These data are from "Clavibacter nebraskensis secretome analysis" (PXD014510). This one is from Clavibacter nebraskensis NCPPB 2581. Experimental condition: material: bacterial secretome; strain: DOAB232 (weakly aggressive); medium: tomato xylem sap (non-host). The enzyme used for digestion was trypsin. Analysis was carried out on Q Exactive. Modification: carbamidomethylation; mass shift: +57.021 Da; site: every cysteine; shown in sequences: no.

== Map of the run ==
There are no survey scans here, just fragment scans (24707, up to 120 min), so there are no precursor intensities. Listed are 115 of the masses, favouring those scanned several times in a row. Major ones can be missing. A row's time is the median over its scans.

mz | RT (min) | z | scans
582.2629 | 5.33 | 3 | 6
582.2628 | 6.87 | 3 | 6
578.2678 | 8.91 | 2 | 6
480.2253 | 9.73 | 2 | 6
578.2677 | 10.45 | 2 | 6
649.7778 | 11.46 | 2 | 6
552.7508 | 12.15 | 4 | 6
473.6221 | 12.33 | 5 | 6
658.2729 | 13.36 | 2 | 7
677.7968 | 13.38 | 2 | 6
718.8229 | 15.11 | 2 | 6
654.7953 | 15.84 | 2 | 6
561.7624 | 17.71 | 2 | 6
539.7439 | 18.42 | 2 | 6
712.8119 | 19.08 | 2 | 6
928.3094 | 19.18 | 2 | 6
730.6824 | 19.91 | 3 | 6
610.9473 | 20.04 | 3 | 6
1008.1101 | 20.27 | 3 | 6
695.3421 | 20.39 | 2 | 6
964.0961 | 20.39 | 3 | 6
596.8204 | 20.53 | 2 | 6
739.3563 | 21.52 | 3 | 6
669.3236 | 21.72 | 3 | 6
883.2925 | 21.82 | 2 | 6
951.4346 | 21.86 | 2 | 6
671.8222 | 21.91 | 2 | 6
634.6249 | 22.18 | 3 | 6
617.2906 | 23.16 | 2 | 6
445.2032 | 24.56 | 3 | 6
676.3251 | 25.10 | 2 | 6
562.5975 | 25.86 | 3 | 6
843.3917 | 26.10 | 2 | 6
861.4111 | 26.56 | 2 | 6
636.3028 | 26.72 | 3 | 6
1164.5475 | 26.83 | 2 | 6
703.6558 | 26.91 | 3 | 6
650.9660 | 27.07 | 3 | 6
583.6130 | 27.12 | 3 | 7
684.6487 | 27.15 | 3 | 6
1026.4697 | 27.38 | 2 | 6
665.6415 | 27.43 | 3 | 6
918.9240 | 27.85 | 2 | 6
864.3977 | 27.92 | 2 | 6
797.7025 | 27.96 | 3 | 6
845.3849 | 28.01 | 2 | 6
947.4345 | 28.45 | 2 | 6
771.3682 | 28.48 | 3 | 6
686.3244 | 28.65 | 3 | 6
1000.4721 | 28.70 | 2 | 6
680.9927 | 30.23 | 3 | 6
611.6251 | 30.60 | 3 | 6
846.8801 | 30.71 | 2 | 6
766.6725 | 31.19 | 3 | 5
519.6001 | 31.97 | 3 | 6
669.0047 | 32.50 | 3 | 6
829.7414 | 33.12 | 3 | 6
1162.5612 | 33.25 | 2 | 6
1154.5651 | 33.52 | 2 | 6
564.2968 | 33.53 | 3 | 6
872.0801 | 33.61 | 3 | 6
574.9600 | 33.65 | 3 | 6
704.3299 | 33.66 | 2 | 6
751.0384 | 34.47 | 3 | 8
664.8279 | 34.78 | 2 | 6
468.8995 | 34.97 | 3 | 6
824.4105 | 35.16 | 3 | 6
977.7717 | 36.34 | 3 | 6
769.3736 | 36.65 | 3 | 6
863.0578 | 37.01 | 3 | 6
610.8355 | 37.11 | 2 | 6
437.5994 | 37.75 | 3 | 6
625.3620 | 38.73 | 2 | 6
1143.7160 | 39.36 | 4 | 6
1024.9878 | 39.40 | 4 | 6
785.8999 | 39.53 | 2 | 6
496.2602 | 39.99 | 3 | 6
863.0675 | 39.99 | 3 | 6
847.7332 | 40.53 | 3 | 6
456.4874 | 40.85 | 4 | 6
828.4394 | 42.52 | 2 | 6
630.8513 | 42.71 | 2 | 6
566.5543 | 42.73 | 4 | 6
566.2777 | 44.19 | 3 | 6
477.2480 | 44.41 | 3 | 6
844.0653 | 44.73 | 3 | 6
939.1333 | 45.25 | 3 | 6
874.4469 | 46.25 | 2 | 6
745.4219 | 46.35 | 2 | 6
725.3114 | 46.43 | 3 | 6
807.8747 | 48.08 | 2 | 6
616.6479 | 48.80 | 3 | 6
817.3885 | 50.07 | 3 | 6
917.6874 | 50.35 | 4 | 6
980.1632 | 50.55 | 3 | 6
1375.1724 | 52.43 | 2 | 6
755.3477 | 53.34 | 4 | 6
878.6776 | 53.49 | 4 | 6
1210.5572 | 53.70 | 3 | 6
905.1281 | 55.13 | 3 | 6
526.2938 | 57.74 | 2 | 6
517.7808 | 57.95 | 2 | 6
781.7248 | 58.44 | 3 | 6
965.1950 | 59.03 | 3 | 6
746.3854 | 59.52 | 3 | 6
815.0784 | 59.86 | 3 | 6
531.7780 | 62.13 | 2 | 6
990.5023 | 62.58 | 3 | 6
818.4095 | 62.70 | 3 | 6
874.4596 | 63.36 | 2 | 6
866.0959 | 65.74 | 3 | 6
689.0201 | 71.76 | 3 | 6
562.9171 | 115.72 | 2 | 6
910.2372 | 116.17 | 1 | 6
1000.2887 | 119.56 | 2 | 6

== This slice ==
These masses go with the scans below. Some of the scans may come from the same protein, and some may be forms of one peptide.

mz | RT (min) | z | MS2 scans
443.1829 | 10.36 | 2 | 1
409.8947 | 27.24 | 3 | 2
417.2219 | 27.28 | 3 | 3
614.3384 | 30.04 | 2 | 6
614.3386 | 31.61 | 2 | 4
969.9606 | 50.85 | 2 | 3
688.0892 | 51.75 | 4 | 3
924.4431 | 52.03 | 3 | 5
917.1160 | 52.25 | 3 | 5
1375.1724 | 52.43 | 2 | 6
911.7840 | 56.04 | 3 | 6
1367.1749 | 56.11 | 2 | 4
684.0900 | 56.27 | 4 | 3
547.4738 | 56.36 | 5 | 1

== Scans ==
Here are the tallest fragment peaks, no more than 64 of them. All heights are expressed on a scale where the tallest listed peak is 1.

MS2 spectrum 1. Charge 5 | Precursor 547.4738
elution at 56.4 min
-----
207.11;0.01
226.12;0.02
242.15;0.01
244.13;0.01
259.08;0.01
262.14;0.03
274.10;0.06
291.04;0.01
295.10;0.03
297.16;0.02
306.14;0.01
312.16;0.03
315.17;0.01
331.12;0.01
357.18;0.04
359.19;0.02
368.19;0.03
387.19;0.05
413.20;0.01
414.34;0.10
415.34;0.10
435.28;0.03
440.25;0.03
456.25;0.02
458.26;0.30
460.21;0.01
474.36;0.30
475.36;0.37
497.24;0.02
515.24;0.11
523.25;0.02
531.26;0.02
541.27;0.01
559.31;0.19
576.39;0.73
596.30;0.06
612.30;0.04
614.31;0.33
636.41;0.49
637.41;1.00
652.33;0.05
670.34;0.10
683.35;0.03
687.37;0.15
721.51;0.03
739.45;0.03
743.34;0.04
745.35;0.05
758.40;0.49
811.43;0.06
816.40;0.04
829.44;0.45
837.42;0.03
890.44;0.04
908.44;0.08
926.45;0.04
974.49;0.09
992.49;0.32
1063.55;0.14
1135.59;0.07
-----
Fragment matches: y(2) = 262.14, y(4) = 458.26, y(5) = 559.31, y(6) = 687.37, y(7) = 758.40, y(8) = 829.44, y(9) = 992.49, y(10) = 1063.55, b(3) = 274.10, b(4) = 387.19, b(5) = 515.24, b(6) = 614.31, b(7) = 745.35, b(8) = 816.40, y(2)-H2O = 244.13, y(4)-H2O = 440.25, y(6)-NH3 = 670.34, y(8)-H2O = 811.43, y(9)-H2O = 974.49, b(5)-H2O = 497.24, b(6)-H2O = 596.30, a(4) = 359.19, internal-IQ = 242.15, internal-AAY = 306.14, internal-PVD = 312.16, internal-AAAT = 315.17, internal-AGDS = 331.12, internal-DIQ = 357.18, internal-DSPL = 413.20, internal-DIQV = 456.25
Putative peptide: SADIQVMAGDSPLAAATAAYAAQTPVDK (confident)
Source protein: Conserved secreted protein (CMN_00466, A0AAI8ZGD3)

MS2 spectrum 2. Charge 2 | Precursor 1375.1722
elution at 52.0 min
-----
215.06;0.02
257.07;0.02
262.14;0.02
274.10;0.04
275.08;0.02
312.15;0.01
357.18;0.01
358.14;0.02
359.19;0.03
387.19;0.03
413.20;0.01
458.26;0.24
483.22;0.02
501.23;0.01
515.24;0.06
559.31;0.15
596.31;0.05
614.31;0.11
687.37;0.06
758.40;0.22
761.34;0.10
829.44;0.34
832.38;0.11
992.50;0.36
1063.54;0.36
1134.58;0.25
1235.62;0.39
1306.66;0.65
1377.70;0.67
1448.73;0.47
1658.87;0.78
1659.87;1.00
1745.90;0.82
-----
Relative to scan 1, the neutral mass is about 16.00 Da heavier. Recurring here: that scan's y(2), y(4), y(5), y(6), y(7), y(8), y(9) and y(10). Shifted by that mass: that scan's b(8) to 832.38.
Fragment matches: y(2) = 262.14, y(4) = 458.26, y(5) = 559.31, y(6) = 687.37, y(7) = 758.40, y(8) = 829.44, y(9) = 992.50, y(10) = 1063.54, y(11) = 1134.58, y(12) = 1235.62, y(13) = 1306.66, y(14) = 1377.70, y(15) = 1448.73, y(17) = 1658.87, y(18) = 1745.90, b(3) = 274.10, b(4) = 387.19, b(5) = 515.24, b(6) = 614.31, b(8) = 832.38, b(6)-H2O = 596.31, a(4) = 359.19, internal-PVD = 312.15, internal-DIQ = 357.18, internal-DSPL = 413.20, y(17) iso1 = 1659.87
Putative peptide: SADIQVM[Oxidation]AGDSPLAAATAAYAAQTPVDK (confident)
Source protein: Conserved secreted protein (CMN_00466, A0AAI8ZGD3)

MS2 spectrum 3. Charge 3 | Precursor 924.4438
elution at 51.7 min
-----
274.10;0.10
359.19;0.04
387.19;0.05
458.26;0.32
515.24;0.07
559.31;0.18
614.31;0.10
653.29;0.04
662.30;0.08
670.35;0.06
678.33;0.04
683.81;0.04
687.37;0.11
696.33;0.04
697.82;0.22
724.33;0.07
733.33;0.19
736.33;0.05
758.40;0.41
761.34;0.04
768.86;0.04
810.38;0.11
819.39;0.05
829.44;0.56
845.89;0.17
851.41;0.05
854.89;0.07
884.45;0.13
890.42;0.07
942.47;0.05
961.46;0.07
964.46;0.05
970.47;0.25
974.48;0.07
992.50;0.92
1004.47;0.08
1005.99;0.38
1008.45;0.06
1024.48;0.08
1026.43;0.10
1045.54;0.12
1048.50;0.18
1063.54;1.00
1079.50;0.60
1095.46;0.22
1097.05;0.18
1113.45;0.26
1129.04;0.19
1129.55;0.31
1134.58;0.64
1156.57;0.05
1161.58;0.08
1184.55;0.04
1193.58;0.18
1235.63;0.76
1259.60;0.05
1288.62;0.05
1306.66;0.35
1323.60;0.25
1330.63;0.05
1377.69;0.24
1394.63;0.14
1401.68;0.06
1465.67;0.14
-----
Compared with scan 2, this peptide measures about 21.98 Da heavier. Recurring here: scan 2's y(7), y(8), y(9), y(10), y(11), y(12), y(13) and y(14).
Fragment matches: y(4) = 458.26, y(5) = 559.31, y(6) = 687.37, y(7) = 758.40, y(8) = 829.44, y(9) = 992.50, y(10) = 1063.54, y(11) = 1134.58, y(12) = 1235.63, y(13) = 1306.66, y(14) = 1377.69, y(20)(2+) = 970.47, y(21)(2+) = 1005.99, y(22)(2+) = 1079.50, y(23)(2+) = 1129.04, b(3) = 274.10, b(4) = 387.19, b(5) = 515.24, b(6) = 614.31, b(7) = 761.34, b(10) = 1026.43, b(11) = 1113.45, b(13) = 1323.60, b(14) = 1394.63, b(15) = 1465.67, y(6)-NH3 = 670.35, y(9)-H2O = 974.48, y(10)-H2O = 1045.54, y(20)-H2O(2+) = 961.46, y(23)-CH4SO(2+) = 1097.05, y(24)-NH3(2+) = 1184.55, b(14)-CH4SO = 1330.63, a(4) = 359.19
Putative peptide: SADIQVM[Oxidation]AGDSPLAAATAAYAAQTPVDK, carrying a sodium ion in place of a proton (+21.982 Da) at an undetermined site (probable)
Source protein: Conserved secreted protein (CMN_00466, A0AAI8ZGD3)

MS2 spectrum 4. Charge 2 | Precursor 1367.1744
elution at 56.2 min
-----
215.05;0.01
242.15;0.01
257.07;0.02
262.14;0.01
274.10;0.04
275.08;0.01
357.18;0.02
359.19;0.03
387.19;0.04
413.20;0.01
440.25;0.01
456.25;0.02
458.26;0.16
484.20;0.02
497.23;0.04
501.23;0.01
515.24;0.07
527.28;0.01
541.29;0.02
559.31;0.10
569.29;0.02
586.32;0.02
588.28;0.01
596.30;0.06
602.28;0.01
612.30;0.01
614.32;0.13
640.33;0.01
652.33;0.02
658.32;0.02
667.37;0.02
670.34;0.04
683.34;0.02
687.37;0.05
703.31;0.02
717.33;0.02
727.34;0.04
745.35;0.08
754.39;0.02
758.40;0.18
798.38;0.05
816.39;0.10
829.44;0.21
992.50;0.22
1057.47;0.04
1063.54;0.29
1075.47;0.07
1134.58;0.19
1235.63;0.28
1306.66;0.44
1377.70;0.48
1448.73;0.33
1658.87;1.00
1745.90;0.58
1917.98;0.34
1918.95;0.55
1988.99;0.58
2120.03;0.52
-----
The same neutral mass as scan 1, at another charge and at about the same time. Recurring here: scan 1's y(2), y(4), y(5), y(6), y(7), y(8), y(9) and y(10).
Fragment matches: y(2) = 262.14, y(4) = 458.26, y(5) = 559.31, y(6) = 687.37, y(7) = 758.40, y(8) = 829.44, y(9) = 992.50, y(10) = 1063.54, y(11) = 1134.58, y(12) = 1235.63, y(13) = 1306.66, y(14) = 1377.70, y(15) = 1448.73, y(17) = 1658.87, y(18) = 1745.90, y(21) = 1988.99, y(22) = 2120.03, b(3) = 274.10, b(4) = 387.19, b(5) = 515.24, b(6) = 614.32, b(7) = 745.35, b(8) = 816.39, b(11) = 1075.47, y(4)-H2O = 440.25, y(6)-NH3 = 670.34, b(5)-H2O = 497.23, b(6)-H2O = 596.30, b(7)-H2O = 727.34, b(8)-H2O = 798.38, b(11)-H2O = 1057.47, a(4) = 359.19, a(6) = 586.32, internal-IQ = 242.15, internal-DIQ = 357.18, internal-DSPL = 413.20, internal-DIQV = 456.25
Putative peptide: SADIQVMAGDSPLAAATAAYAAQTPVDK (confident)
Source protein: Conserved secreted protein (CMN_00466, A0AAI8ZGD3)

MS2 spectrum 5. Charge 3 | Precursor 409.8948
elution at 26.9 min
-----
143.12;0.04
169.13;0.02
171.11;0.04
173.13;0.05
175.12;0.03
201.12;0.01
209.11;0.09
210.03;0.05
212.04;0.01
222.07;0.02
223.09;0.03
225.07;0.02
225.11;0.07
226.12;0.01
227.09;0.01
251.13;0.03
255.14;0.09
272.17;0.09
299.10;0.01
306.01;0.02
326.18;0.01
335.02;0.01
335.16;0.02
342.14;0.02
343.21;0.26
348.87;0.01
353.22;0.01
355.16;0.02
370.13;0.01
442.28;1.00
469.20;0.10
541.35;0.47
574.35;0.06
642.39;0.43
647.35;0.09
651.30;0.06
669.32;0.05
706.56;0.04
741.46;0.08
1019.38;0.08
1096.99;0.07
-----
Fragment matches: y(1) = 175.12, y(2) = 272.17, y(3) = 343.21, y(4) = 442.28, y(5) = 541.35, y(6) = 642.39, y(7) = 741.46, b(2) = 171.11, y(2)-NH3 = 255.14, y(3)-NH3 = 326.18, b(6)-H2O = 469.20, b(8)-H2O = 669.32, a(2) = 143.12, internal-VT-CO = 173.13, internal-VT = 201.12
Putative peptide: VAGDGSVTVVAPR (confident)
Source protein: Conserved secreted protein (CMN_00466, A0AAI8ZGD3)

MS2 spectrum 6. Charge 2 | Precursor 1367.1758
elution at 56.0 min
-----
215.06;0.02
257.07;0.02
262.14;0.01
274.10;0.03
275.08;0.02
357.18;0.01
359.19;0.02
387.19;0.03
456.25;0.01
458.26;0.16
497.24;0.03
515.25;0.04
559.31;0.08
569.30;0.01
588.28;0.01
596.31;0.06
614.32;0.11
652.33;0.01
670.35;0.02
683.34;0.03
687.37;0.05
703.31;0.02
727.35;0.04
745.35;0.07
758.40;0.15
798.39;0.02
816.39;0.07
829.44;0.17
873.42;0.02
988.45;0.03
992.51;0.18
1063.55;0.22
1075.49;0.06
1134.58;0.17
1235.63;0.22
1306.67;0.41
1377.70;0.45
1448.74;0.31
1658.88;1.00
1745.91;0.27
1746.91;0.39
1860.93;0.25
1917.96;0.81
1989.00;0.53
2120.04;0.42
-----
Same precursor as scan 4 and at about the same time. Shared peaks include scan 4's y(12), y(13), y(14), y(15), y(17), y(18), y(21) and y(22).
Fragment matches: y(2) = 262.14, y(4) = 458.26, y(5) = 559.31, y(6) = 687.37, y(7) = 758.40, y(8) = 829.44, y(9) = 992.51, y(10) = 1063.55, y(11) = 1134.58, y(12) = 1235.63, y(13) = 1306.67, y(14) = 1377.70, y(15) = 1448.74, y(17) = 1658.88, y(18) = 1745.91, y(19) = 1860.93, y(20) = 1917.96, y(21) = 1989.00, y(22) = 2120.04, b(3) = 274.10, b(4) = 387.19, b(5) = 515.25, b(6) = 614.32, b(7) = 745.35, b(8) = 816.39, b(9) = 873.42, b(10) = 988.45, b(11) = 1075.49, y(6)-NH3 = 670.35, b(5)-H2O = 497.24, b(6)-H2O = 596.31, b(7)-H2O = 727.35, b(8)-H2O = 798.39, a(4) = 359.19, internal-DIQ = 357.18, internal-DIQV = 456.25, y(18) iso1 = 1746.91
Putative peptide: SADIQVMAGDSPLAAATAAYAAQTPVDK (confident)
Source protein: Conserved secreted protein (CMN_00466, A0AAI8ZGD3)

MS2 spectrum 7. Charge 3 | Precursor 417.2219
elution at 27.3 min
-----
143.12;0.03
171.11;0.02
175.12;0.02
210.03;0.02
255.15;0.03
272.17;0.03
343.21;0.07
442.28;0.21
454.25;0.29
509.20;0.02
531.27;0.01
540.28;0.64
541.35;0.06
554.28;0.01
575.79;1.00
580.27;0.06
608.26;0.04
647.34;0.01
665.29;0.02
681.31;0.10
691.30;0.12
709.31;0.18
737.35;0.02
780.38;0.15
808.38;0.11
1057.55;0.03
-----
Compared with scan 5, the neutral mass is about 21.98 Da heavier. Shared peaks include that scan's b(2), y(1), y(2), y(3), y(4) and y(5).
Fragment matches: y(1) = 175.12, y(2) = 272.17, y(3) = 343.21, y(4) = 442.28, y(5) = 541.35, y(11)(2+) = 540.28, y(12)(2+) = 575.79, b(2) = 171.11, b(6) = 509.20, b(7) = 608.26, b(8) = 709.31, b(9) = 808.38, y(2)-NH3 = 255.15, y(11)-H2O(2+) = 531.27, b(8)-H2O = 691.30, a(2) = 143.12, a(7) = 580.27, a(9) = 780.38
Putative peptide: VAGDGSVTVVAPR with a sodium ion in place of a proton (+21.982 Da); the site is not settled (probable)
Source protein: Conserved secreted protein (CMN_00466, A0AAI8ZGD3)

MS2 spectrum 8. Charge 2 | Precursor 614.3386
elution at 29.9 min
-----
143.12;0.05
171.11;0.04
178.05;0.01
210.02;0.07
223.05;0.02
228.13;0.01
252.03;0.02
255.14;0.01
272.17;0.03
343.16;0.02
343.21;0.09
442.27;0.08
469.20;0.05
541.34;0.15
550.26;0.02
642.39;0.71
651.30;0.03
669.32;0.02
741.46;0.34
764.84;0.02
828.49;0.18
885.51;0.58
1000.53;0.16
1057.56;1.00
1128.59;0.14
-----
The same neutral mass as scan 5, in a different charge state, but 3 min later. The peaks in common include scan 5's b(2), y(2), y(3), y(4), y(5), y(6) and y(7).
Fragment matches: y(2) = 272.17, y(3) = 343.21, y(4) = 442.27, y(5) = 541.34, y(6) = 642.39, y(7) = 741.46, y(8) = 828.49, y(9) = 885.51, y(10) = 1000.53, y(11) = 1057.56, y(12) = 1128.59, b(2) = 171.11, b(3) = 228.13, b(4) = 343.16, y(2)-NH3 = 255.14, b(6)-H2O = 469.20, b(8)-H2O = 669.32, a(2) = 143.12
Putative peptide: VAGDGSVTVVAPR (confident)
Source protein: Conserved secreted protein (CMN_00466, A0AAI8ZGD3)

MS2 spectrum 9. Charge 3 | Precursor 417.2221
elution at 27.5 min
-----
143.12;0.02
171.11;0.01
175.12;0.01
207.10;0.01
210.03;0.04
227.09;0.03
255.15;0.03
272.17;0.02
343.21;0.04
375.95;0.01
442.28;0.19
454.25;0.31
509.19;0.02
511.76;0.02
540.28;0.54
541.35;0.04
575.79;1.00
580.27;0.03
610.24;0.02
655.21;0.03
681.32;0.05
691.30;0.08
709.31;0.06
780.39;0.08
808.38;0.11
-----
The same precursor as scan 7 and at about the same time. Shared peaks include scan 7's b(9), y(1), y(2), y(3), y(4), y(5), y(11)(2+) and y(12)(2+).
Fragment matches: y(1) = 175.12, y(2) = 272.17, y(3) = 343.21, y(4) = 442.28, y(5) = 541.35, y(10)(2+) = 511.76, y(11)(2+) = 540.28, y(12)(2+) = 575.79, b(2) = 171.11, b(6) = 509.19, b(8) = 709.31, b(9) = 808.38, y(2)-NH3 = 255.15, b(8)-H2O = 691.30, a(2) = 143.12, a(8) = 681.32, a(9) = 780.39
Putative peptide: VAGDGSVTVVAPR + a sodium ion in place of a proton (+21.982 Da) (site open) (probable)
Source protein: Conserved secreted protein (CMN_00466, A0AAI8ZGD3)

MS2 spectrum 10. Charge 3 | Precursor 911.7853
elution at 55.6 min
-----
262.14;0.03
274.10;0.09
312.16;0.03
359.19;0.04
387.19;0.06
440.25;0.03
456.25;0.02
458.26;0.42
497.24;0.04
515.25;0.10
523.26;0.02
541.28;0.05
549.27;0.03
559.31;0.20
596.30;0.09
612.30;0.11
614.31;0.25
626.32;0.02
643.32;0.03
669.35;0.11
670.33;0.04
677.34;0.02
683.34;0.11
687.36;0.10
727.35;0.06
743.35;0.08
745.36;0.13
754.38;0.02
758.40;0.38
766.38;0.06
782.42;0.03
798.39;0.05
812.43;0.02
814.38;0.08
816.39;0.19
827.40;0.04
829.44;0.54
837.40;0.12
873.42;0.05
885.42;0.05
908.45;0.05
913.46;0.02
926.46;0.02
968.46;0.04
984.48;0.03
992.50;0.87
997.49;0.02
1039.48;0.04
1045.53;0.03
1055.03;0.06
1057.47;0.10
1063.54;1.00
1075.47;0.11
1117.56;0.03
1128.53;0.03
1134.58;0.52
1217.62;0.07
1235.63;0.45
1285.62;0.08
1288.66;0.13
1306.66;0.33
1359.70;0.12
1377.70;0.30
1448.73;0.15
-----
Same neutral mass as scan 4, in a different charge state. Recurring here: scan 4's y(8), y(9), y(10), y(11), y(12), y(13), y(14) and y(15).
Fragment matches: y(2) = 262.14, y(4) = 458.26, y(5) = 559.31, y(6) = 687.36, y(7) = 758.40, y(8) = 829.44, y(9) = 992.50, y(10) = 1063.54, y(11) = 1134.58, y(12) = 1235.63, y(13) = 1306.66, y(14) = 1377.70, y(15) = 1448.73, b(3) = 274.10, b(4) = 387.19, b(5) = 515.25, b(6) = 614.31, b(7) = 745.36, b(8) = 816.39, b(9) = 873.42, b(11) = 1075.47, b(13) = 1285.62, y(4)-H2O = 440.25, y(6)-H2O = 669.35, y(6)-NH3 = 670.33, y(10)-H2O = 1045.53, y(11)-NH3 = 1117.56, y(12)-H2O = 1217.62, y(13)-H2O = 1288.66, y(14)-H2O = 1359.70, b(5)-H2O = 497.24, b(6)-H2O = 596.30, b(7)-H2O = 727.35, b(8)-H2O = 798.39, b(11)-H2O = 1057.47, a(4) = 359.19, internal-PVD = 312.16, internal-DIQV = 456.25
Putative peptide: SADIQVMAGDSPLAAATAAYAAQTPVDK (confident)
Source protein: Conserved secreted protein (CMN_00466, A0AAI8ZGD3)

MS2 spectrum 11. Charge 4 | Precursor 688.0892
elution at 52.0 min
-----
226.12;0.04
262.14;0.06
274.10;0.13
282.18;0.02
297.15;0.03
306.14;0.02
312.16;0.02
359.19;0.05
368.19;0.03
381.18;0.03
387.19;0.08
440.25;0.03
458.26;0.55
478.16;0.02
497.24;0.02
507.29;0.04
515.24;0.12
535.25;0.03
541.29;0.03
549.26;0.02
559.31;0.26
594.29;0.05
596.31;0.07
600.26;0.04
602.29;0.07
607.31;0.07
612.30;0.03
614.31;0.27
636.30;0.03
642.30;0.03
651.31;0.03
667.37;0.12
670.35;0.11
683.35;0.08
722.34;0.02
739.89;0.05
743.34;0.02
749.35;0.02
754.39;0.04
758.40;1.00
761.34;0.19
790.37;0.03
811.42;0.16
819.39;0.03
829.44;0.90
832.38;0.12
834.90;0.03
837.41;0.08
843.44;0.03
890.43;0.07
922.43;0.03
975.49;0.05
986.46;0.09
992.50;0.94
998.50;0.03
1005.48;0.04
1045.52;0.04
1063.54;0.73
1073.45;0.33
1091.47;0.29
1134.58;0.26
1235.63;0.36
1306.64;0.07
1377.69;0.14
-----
The same neutral mass as scan 2, in a different charge state and at about the same time. Recurring here: scan 2's y(5), y(7), y(8), y(9), y(10), y(11), y(12) and y(14).
Fragment matches: y(2) = 262.14, y(4) = 458.26, y(5) = 559.31, y(7) = 758.40, y(8) = 829.44, y(9) = 992.50, y(10) = 1063.54, y(11) = 1134.58, y(12) = 1235.63, y(14) = 1377.69, b(3) = 274.10, b(4) = 387.19, b(5) = 515.24, b(6) = 614.31, b(7) = 761.34, b(8) = 832.38, b(11) = 1091.47, y(4)-H2O = 440.25, y(5)-H2O = 541.29, y(6)-NH3 = 670.35, y(8)-H2O = 811.42, y(10)-H2O = 1045.52, b(5)-H2O = 497.24, b(7)-H2O = 743.34, b(11)-H2O = 1073.45, a(4) = 359.19, internal-PLA = 282.18, internal-AAY = 306.14, internal-PVD = 312.16
Putative peptide: SADIQVM[Oxidation]AGDSPLAAATAAYAAQTPVDK (confident)
Source protein: Conserved secreted protein (CMN_00466, A0AAI8ZGD3)

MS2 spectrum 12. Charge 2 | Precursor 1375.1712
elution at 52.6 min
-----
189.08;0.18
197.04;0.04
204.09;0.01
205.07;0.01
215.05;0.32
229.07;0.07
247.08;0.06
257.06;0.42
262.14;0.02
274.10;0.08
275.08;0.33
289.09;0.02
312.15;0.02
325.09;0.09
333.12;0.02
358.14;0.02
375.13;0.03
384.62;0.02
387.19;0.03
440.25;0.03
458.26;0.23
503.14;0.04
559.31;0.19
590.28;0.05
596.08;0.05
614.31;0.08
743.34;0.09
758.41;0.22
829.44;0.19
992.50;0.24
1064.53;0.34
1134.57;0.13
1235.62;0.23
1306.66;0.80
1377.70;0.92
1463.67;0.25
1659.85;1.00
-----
The same neutral mass as scan 11, in a different charge state. Recurring here: that scan's y(4), y(5), y(7), y(8), y(9), y(11), y(12) and y(14).
Fragment matches: y(2) = 262.14, y(4) = 458.26, y(5) = 559.31, y(7) = 758.41, y(8) = 829.44, y(9) = 992.50, y(11) = 1134.57, y(12) = 1235.62, y(13) = 1306.66, y(14) = 1377.70, b(3) = 274.10, b(4) = 387.19, b(6) = 614.31, y(4)-H2O = 440.25, b(7)-H2O = 743.34, internal-PVD = 312.15
Putative peptide: SADIQVM[Oxidation]AGDSPLAAATAAYAAQTPVDK (probable)
Source protein: Conserved secreted protein (CMN_00466, A0AAI8ZGD3)

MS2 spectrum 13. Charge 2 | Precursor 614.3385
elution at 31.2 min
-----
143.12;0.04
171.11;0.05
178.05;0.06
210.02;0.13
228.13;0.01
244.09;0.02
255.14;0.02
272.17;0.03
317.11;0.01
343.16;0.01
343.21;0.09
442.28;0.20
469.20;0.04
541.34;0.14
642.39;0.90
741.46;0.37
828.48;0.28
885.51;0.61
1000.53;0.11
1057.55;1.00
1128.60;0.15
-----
Same neutral mass as scan 5, in a different charge state, but 4 min later. Shared peaks include scan 5's b(2), y(2), y(3), y(4), y(5), y(6) and y(7).
Fragment matches: y(2) = 272.17, y(3) = 343.21, y(4) = 442.28, y(5) = 541.34, y(6) = 642.39, y(7) = 741.46, y(8) = 828.48, y(9) = 885.51, y(10) = 1000.53, y(11) = 1057.55, y(12) = 1128.60, b(2) = 171.11, b(3) = 228.13, b(4) = 343.16, y(2)-NH3 = 255.14, b(6)-H2O = 469.20, a(2) = 143.12, internal-AGD = 244.09, internal-GDGS = 317.11
Putative peptide: VAGDGSVTVVAPR (confident)
Source protein: Conserved secreted protein (CMN_00466, A0AAI8ZGD3)

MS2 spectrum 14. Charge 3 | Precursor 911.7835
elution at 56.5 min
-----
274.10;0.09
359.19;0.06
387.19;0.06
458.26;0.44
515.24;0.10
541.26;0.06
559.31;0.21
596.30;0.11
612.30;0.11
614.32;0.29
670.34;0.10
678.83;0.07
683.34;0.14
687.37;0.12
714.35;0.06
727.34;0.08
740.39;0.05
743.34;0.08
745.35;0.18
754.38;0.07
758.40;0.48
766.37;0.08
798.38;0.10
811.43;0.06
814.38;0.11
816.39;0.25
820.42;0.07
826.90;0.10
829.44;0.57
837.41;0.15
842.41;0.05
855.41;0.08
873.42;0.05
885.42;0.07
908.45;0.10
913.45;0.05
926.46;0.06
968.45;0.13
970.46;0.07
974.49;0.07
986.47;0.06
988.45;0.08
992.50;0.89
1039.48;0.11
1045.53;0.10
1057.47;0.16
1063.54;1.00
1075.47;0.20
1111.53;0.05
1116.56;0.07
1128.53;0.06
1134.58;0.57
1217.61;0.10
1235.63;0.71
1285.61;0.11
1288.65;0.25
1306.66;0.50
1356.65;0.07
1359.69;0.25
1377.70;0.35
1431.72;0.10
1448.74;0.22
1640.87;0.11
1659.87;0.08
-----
The same neutral mass as scan 1, in a different charge state and at about the same time. Recurring here: scan 1's b(8), y(4), y(5), y(6), y(7), y(8), y(9) and y(10).
Fragment matches: y(4) = 458.26, y(5) = 559.31, y(6) = 687.37, y(7) = 758.40, y(8) = 829.44, y(9) = 992.50, y(10) = 1063.54, y(11) = 1134.58, y(12) = 1235.63, y(13) = 1306.66, y(14) = 1377.70, y(15) = 1448.74, b(3) = 274.10, b(4) = 387.19, b(5) = 515.24, b(6) = 614.32, b(7) = 745.35, b(8) = 816.39, b(9) = 873.42, b(10) = 988.45, b(11) = 1075.47, b(13) = 1285.61, b(14) = 1356.65, y(6)-NH3 = 670.34, y(7)-H2O = 740.39, y(8)-H2O = 811.43, y(9)-H2O = 974.49, y(10)-H2O = 1045.53, y(11)-H2O = 1116.56, y(12)-H2O = 1217.61, y(13)-H2O = 1288.65, y(14)-H2O = 1359.69, y(15)-NH3 = 1431.72, y(17)-H2O = 1640.87, b(6)-H2O = 596.30, b(7)-H2O = 727.34, b(8)-H2O = 798.38, b(11)-H2O = 1057.47, a(4) = 359.19
Putative peptide: SADIQVMAGDSPLAAATAAYAAQTPVDK (confident)
Source protein: Conserved secreted protein (CMN_00466, A0AAI8ZGD3)

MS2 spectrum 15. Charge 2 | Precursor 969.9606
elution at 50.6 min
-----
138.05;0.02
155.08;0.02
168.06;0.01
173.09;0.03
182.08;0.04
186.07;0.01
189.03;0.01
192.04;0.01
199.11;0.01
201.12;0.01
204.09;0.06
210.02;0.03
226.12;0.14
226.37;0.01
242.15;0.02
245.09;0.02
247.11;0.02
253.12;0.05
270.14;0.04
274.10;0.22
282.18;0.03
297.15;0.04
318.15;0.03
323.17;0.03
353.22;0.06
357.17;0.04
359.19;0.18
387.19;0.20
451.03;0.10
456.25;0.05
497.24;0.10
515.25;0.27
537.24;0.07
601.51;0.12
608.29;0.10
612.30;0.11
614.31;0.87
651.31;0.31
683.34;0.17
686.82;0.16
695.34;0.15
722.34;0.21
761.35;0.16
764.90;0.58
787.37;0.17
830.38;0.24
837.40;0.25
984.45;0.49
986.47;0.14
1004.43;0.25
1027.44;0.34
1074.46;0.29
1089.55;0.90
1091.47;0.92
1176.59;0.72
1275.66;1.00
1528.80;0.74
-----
Relative to scan 11, the neutral mass is about 810.42 Da lighter. Shared peaks include scan 11's b(3), b(4), b(5), b(6), b(7) and b(11). Shifted by that mass: scan 11's y(9) to 182.08 (y(1) here), y(10) to 253.12 (y(2) here).
Fragment matches: y(1) = 182.08, y(2) = 253.12, b(3) = 274.10, b(4) = 387.19, b(5) = 515.25, b(6) = 614.31, b(7) = 761.35, b(10) = 1004.43, b(11) = 1091.47, b(5)-H2O = 497.24, b(11)-NH3 = 1074.46, a(4) = 359.19, internal-PLA = 282.18, internal-VM[Oxidation]A = 318.15, internal-PLAA = 353.22, internal-DIQ = 357.17, internal-DIQV = 456.25
Putative peptide: SADIQVM[Oxidation]AGDSPLAAATAAY (probable)
Source protein: Conserved secreted protein (CMN_00466, A0AAI8ZGD3)

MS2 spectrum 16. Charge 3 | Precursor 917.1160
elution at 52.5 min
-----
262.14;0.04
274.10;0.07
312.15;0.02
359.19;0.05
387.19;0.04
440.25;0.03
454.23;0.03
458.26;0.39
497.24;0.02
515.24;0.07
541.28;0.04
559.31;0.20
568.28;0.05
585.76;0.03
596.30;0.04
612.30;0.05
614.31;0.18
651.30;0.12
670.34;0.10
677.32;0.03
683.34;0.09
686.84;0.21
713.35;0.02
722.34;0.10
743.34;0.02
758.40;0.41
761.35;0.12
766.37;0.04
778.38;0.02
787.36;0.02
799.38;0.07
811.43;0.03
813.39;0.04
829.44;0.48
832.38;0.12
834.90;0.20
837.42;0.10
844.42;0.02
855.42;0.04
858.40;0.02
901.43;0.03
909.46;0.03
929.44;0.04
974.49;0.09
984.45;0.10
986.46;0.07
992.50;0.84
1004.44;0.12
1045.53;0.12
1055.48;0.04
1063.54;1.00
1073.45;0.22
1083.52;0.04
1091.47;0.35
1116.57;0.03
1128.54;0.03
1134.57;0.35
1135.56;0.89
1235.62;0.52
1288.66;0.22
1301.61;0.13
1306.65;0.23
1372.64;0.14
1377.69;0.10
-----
The same neutral mass as scan 11, in a different charge state and at about the same time. The peaks in common include scan 11's y(5), y(7), y(8), y(9), y(10), y(11), y(12) and y(14).
Fragment matches: y(2) = 262.14, y(4) = 458.26, y(5) = 559.31, y(7) = 758.40, y(8) = 829.44, y(9) = 992.50, y(10) = 1063.54, y(11) = 1134.57, y(12) = 1235.62, y(13) = 1306.65, y(14) = 1377.69, b(3) = 274.10, b(4) = 387.19, b(5) = 515.24, b(6) = 614.31, b(7) = 761.35, b(8) = 832.38, b(10) = 1004.44, b(11) = 1091.47, b(13) = 1301.61, b(14) = 1372.64, y(4)-H2O = 440.25, y(6)-NH3 = 670.34, y(8)-H2O = 811.43, y(9)-H2O = 974.49, y(10)-H2O = 1045.53, y(11)-H2O = 1116.57, y(13)-H2O = 1288.66, b(5)-H2O = 497.24, b(6)-H2O = 596.30, b(7)-H2O = 743.34, b(11)-H2O = 1073.45, a(4) = 359.19, internal-PVD = 312.15
Putative peptide: SADIQVM[Oxidation]AGDSPLAAATAAYAAQTPVDK (confident)
Source protein: Conserved secreted protein (CMN_00466, A0AAI8ZGD3)

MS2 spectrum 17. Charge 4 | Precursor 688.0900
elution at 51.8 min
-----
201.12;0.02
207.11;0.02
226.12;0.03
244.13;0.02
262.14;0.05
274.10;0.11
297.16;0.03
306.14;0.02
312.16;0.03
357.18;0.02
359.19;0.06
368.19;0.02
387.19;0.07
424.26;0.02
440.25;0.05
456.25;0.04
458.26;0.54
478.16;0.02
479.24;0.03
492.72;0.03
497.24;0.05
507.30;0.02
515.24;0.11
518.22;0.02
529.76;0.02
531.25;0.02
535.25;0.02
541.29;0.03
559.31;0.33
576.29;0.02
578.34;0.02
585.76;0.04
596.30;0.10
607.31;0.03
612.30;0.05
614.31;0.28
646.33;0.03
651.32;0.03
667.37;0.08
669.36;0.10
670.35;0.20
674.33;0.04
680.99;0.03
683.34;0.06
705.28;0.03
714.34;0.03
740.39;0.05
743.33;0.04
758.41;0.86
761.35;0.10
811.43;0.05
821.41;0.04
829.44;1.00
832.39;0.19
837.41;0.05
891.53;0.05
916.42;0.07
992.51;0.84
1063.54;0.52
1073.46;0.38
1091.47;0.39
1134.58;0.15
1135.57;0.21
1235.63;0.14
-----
The same neutral mass as scan 2, at another charge and at about the same time. Shared peaks include that scan's y(4), y(5), y(7), y(8), y(9), y(10), y(11) and y(12).
Fragment matches: y(2) = 262.14, y(4) = 458.26, y(5) = 559.31, y(7) = 758.41, y(8) = 829.44, y(9) = 992.51, y(10) = 1063.54, y(11) = 1134.58, y(12) = 1235.63, b(3) = 274.10, b(4) = 387.19, b(5) = 515.24, b(6) = 614.31, b(7) = 761.35, b(8) = 832.39, b(11) = 1091.47, y(2)-H2O = 244.13, y(4)-H2O = 440.25, y(6)-H2O = 669.36, y(7)-H2O = 740.39, y(8)-H2O = 811.43, b(5)-H2O = 497.24, b(6)-H2O = 596.30, b(7)-H2O = 743.33, b(11)-H2O = 1073.46, a(4) = 359.19, internal-AAY = 306.14, internal-PVD = 312.16, internal-DIQ = 357.18, internal-PLAAA = 424.26, internal-DIQV = 456.25
Putative peptide: SADIQVM[Oxidation]AGDSPLAAATAAYAAQTPVDK (confident)
Source protein: Conserved secreted protein (CMN_00466, A0AAI8ZGD3)

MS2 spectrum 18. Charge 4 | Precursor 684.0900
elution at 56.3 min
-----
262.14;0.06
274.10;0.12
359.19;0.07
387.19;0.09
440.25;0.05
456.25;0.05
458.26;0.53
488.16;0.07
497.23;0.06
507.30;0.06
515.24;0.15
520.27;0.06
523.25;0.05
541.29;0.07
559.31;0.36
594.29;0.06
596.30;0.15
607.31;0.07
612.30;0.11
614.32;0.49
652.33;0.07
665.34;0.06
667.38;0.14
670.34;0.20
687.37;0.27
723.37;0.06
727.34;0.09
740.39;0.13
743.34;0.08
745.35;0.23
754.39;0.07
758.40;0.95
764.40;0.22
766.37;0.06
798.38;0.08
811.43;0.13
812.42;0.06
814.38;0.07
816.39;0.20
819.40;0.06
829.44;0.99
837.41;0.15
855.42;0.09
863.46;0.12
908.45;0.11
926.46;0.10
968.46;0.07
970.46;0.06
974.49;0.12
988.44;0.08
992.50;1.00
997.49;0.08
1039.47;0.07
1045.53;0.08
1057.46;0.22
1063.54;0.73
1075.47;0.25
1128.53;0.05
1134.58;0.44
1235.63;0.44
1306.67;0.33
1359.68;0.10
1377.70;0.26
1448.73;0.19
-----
The same neutral mass as scan 1, in a different charge state and at about the same time. Shared peaks include that scan's y(2), y(4), y(5), y(6), y(7), y(8), y(9) and y(10).
Fragment matches: y(2) = 262.14, y(4) = 458.26, y(5) = 559.31, y(6) = 687.37, y(7) = 758.40, y(8) = 829.44, y(9) = 992.50, y(10) = 1063.54, y(11) = 1134.58, y(12) = 1235.63, y(13) = 1306.67, y(14) = 1377.70, y(15) = 1448.73, b(3) = 274.10, b(4) = 387.19, b(5) = 515.24, b(6) = 614.32, b(7) = 745.35, b(8) = 816.39, b(10) = 988.44, b(11) = 1075.47, y(4)-H2O = 440.25, y(6)-NH3 = 670.34, y(7)-H2O = 740.39, y(8)-H2O = 811.43, y(8)-NH3 = 812.42, y(9)-H2O = 974.49, y(10)-H2O = 1045.53, y(14)-H2O = 1359.68, b(5)-H2O = 497.23, b(6)-H2O = 596.30, b(7)-H2O = 727.34, b(8)-H2O = 798.38, b(11)-H2O = 1057.46, a(4) = 359.19, internal-DIQV = 456.25
Putative peptide: SADIQVMAGDSPLAAATAAYAAQTPVDK (confident)
Source protein: Conserved secreted protein (CMN_00466, A0AAI8ZGD3)

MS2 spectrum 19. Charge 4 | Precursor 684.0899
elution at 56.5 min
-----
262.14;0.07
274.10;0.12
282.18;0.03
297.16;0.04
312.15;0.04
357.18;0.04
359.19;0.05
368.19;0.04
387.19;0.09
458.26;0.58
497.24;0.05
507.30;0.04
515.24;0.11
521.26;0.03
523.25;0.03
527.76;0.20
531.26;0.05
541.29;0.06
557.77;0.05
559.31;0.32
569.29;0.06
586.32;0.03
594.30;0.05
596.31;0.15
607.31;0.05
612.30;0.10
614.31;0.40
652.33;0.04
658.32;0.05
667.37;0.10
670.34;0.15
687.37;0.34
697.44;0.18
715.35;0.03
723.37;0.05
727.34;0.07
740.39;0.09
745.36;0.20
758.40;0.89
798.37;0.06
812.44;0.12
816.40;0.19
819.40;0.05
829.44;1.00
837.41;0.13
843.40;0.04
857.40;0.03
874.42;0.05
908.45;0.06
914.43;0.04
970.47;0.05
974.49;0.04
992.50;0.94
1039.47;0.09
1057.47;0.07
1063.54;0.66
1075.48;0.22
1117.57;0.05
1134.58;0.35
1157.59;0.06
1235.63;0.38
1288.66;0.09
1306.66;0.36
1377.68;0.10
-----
Same precursor as scan 18 and at about the same time. Recurring here: that scan's y(6), y(7), y(8), y(9), y(10), y(11), y(12) and y(13).
Fragment matches: y(2) = 262.14, y(4) = 458.26, y(5) = 559.31, y(6) = 687.37, y(7) = 758.40, y(8) = 829.44, y(9) = 992.50, y(10) = 1063.54, y(11) = 1134.58, y(12) = 1235.63, y(13) = 1306.66, b(3) = 274.10, b(4) = 387.19, b(6) = 614.31, b(7) = 745.36, b(8) = 816.40, b(11) = 1075.48, y(6)-NH3 = 670.34, y(7)-H2O = 740.39, y(9)-H2O = 974.49, y(13)-H2O = 1288.66, b(5)-H2O = 497.24, b(6)-H2O = 596.31, b(7)-H2O = 727.34, b(11)-H2O = 1057.47, a(4) = 359.19, a(6) = 586.32, internal-PLA = 282.18, internal-PVD = 312.15, internal-DIQ = 357.18
Putative peptide: SADIQVMAGDSPLAAATAAYAAQTPVDK (confident)
Source protein: Conserved secreted protein (CMN_00466, A0AAI8ZGD3)

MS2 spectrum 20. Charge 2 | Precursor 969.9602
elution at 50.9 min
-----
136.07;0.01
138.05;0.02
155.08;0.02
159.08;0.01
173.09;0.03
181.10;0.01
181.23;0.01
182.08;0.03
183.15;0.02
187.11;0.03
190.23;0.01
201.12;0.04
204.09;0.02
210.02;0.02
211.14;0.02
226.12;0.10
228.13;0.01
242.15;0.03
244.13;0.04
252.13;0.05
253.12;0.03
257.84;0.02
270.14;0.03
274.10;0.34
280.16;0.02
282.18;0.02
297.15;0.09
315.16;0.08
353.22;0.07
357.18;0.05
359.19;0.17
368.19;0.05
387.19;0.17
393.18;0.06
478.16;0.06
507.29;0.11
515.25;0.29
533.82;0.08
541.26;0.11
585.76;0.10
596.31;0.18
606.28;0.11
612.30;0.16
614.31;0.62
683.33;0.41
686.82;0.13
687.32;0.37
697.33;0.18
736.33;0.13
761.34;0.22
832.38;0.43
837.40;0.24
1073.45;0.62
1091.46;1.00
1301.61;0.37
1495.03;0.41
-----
The same precursor as scan 15 and at about the same time. Recurring here: scan 15's b(3), b(4), b(5), b(6), b(7), b(11), y(1) and y(2).
Fragment matches: y(1) = 182.08, y(2) = 253.12, b(2) = 159.08, b(3) = 274.10, b(4) = 387.19, b(5) = 515.25, b(6) = 614.31, b(7) = 761.34, b(8) = 832.38, b(11) = 1091.46, b(13) = 1301.61, b(6)-H2O = 596.31, b(11)-H2O = 1073.45, a(4) = 359.19, internal-AT-H2O = 155.08, internal-AT = 173.09, internal-PL-CO = 183.15, internal-PL = 211.14, internal-AAT-H2O = 226.12, internal-QV = 228.13, internal-IQ = 242.15, internal-AAT = 244.13, internal-PLA = 282.18, internal-AAAT = 315.16, internal-PLAA = 353.22, internal-DIQ = 357.18, imm(Y) = 136.07
Putative peptide: SADIQVM[Oxidation]AGDSPLAAATAAY (confident)
Source protein: Conserved secreted protein (CMN_00466, A0AAI8ZGD3)

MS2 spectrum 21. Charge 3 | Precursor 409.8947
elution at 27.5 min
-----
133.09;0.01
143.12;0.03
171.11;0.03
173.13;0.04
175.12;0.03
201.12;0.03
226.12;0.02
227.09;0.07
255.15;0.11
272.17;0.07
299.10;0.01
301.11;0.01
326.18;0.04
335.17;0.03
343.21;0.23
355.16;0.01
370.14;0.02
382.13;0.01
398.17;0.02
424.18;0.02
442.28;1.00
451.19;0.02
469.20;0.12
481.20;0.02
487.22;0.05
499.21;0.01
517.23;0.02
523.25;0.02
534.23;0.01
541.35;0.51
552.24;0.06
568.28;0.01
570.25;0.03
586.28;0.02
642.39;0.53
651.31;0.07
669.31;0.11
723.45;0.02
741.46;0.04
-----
The same neutral mass as scan 13, at another charge, but 4 min earlier. Shared peaks include that scan's b(2), y(2), y(3), y(4), y(5), y(6) and y(7).
Fragment matches: y(1) = 175.12, y(2) = 272.17, y(3) = 343.21, y(4) = 442.28, y(5) = 541.35, y(6) = 642.39, y(7) = 741.46, b(2) = 171.11, b(6) = 487.22, b(7) = 586.28, y(2)-NH3 = 255.15, y(3)-NH3 = 326.18, y(7)-H2O = 723.45, b(6)-H2O = 469.20, b(7)-H2O = 568.28, b(8)-H2O = 669.31, a(2) = 143.12, internal-VT-CO = 173.13, internal-VT = 201.12, internal-AGDG = 301.11
Putative peptide: VAGDGSVTVVAPR (confident)
Source protein: Conserved secreted protein (CMN_00466, A0AAI8ZGD3)

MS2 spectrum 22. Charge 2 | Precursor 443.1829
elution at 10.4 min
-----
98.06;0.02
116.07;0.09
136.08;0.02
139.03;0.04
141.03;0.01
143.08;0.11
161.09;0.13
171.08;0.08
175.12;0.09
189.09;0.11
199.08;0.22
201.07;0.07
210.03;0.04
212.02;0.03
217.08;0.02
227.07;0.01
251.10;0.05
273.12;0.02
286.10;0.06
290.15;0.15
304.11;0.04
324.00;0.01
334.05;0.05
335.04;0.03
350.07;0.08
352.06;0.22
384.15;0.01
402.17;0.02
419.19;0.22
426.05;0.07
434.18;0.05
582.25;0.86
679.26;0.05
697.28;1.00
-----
Fragment matches: y(1) = 175.12, y(2) = 290.15, y(3) = 419.19, y(4) = 582.25, y(5) = 697.28, b(2) = 189.09, b(3) = 304.11, y(2)-NH3 = 273.12, y(3)-NH3 = 402.17, b(2)-H2O = 171.08, b(3)-H2O = 286.10, a(2) = 161.09, precursor-H2O(2+) = 434.18, internal-TD = 217.08, imm(Y) = 136.08
Putative peptide: STDYEDR (confident)
Source protein: Conserved secreted protein (CMN_00466, A0AAI8ZGD3)

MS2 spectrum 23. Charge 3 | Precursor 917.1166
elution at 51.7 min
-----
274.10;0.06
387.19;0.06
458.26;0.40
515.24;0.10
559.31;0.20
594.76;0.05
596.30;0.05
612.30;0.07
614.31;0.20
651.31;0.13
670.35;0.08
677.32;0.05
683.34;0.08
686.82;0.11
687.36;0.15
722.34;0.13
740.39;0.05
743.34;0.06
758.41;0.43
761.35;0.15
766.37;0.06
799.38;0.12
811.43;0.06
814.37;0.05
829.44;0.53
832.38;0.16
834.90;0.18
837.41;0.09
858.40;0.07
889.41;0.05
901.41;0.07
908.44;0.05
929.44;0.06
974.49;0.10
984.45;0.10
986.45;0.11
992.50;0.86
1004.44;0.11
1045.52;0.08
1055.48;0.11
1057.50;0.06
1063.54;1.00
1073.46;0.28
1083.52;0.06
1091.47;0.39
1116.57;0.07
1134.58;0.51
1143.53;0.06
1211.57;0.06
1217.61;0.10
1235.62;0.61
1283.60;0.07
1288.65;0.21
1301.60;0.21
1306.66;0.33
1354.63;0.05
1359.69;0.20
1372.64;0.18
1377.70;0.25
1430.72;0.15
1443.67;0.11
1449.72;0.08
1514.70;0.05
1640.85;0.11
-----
Same neutral mass as scan 12, in a different charge state. Recurring here: scan 12's y(5), y(7), y(8), y(9), y(11), y(12), y(13) and y(14).
Fragment matches: y(4) = 458.26, y(5) = 559.31, y(6) = 687.36, y(7) = 758.41, y(8) = 829.44, y(9) = 992.50, y(10) = 1063.54, y(11) = 1134.58, y(12) = 1235.62, y(13) = 1306.66, y(14) = 1377.70, b(3) = 274.10, b(4) = 387.19, b(5) = 515.24, b(6) = 614.31, b(7) = 761.35, b(8) = 832.38, b(9) = 889.41, b(10) = 1004.44, b(11) = 1091.47, b(13) = 1301.60, b(14) = 1372.64, b(15) = 1443.67, b(16) = 1514.70, y(7)-H2O = 740.39, y(8)-H2O = 811.43, y(9)-H2O = 974.49, y(10)-H2O = 1045.52, y(11)-H2O = 1116.57, y(12)-H2O = 1217.61, y(13)-H2O = 1288.65, y(14)-H2O = 1359.69, y(15)-H2O = 1430.72, y(17)-H2O = 1640.85, b(6)-H2O = 596.30, b(7)-H2O = 743.34, b(8)-H2O = 814.37, b(11)-H2O = 1073.46, b(13)-H2O = 1283.60, b(14)-H2O = 1354.63
Putative peptide: SADIQVM[Oxidation]AGDSPLAAATAAYAAQTPVDK (confident)
Source protein: Conserved secreted protein (CMN_00466, A0AAI8ZGD3)

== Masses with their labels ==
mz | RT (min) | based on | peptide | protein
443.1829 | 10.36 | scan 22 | STDYEDR | Conserved secreted protein (A0AAI8ZGD3)
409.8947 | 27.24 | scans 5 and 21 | VAGDGSVTVVAPR | Conserved secreted protein (A0AAI8ZGD3)
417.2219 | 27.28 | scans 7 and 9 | VAGDGSVTVVAPR with a sodium ion in place of a proton (+21.982 Da); the site is not settled | Conserved secreted protein (A0AAI8ZGD3)
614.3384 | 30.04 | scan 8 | VAGDGSVTVVAPR | Conserved secreted protein (A0AAI8ZGD3)
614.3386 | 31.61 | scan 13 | VAGDGSVTVVAPR | Conserved secreted protein (A0AAI8ZGD3)
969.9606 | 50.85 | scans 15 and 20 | SADIQVM[Oxidation]AGDSPLAAATAAY | Conserved secreted protein (A0AAI8ZGD3)
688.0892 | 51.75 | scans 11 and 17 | SADIQVM[Oxidation]AGDSPLAAATAAYAAQTPVDK | Conserved secreted protein (A0AAI8ZGD3)
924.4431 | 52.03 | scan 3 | SADIQVM[Oxidation]AGDSPLAAATAAYAAQTPVDK with a sodium ion in place of a proton (+21.982 Da); the site is not settled | Conserved secreted protein (A0AAI8ZGD3)
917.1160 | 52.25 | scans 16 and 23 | SADIQVM[Oxidation]AGDSPLAAATAAYAAQTPVDK | Conserved secreted protein (A0AAI8ZGD3)
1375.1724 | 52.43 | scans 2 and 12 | SADIQVM[Oxidation]AGDSPLAAATAAYAAQTPVDK | Conserved secreted protein (A0AAI8ZGD3)
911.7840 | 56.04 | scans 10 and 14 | SADIQVMAGDSPLAAATAAYAAQTPVDK | Conserved secreted protein (A0AAI8ZGD3)
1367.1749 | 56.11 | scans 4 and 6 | SADIQVMAGDSPLAAATAAYAAQTPVDK | Conserved secreted protein (A0AAI8ZGD3)
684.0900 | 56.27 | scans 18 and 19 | SADIQVMAGDSPLAAATAAYAAQTPVDK | Conserved secreted protein (A0AAI8ZGD3)
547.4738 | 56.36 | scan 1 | SADIQVMAGDSPLAAATAAYAAQTPVDK | Conserved secreted protein (A0AAI8ZGD3)

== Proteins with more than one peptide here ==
- Scans 1, 2, 3, 4, 5, 6, 7, 8, 9, 10, 11, 12, 13, 14, 15, 16, 17, 18, 19, 20, 21, 22 and 23: 4 peptides of Conserved secreted protein (CMN_00466, A0AAI8ZGD3). These scans cover residues 95-142 of its 298 residues.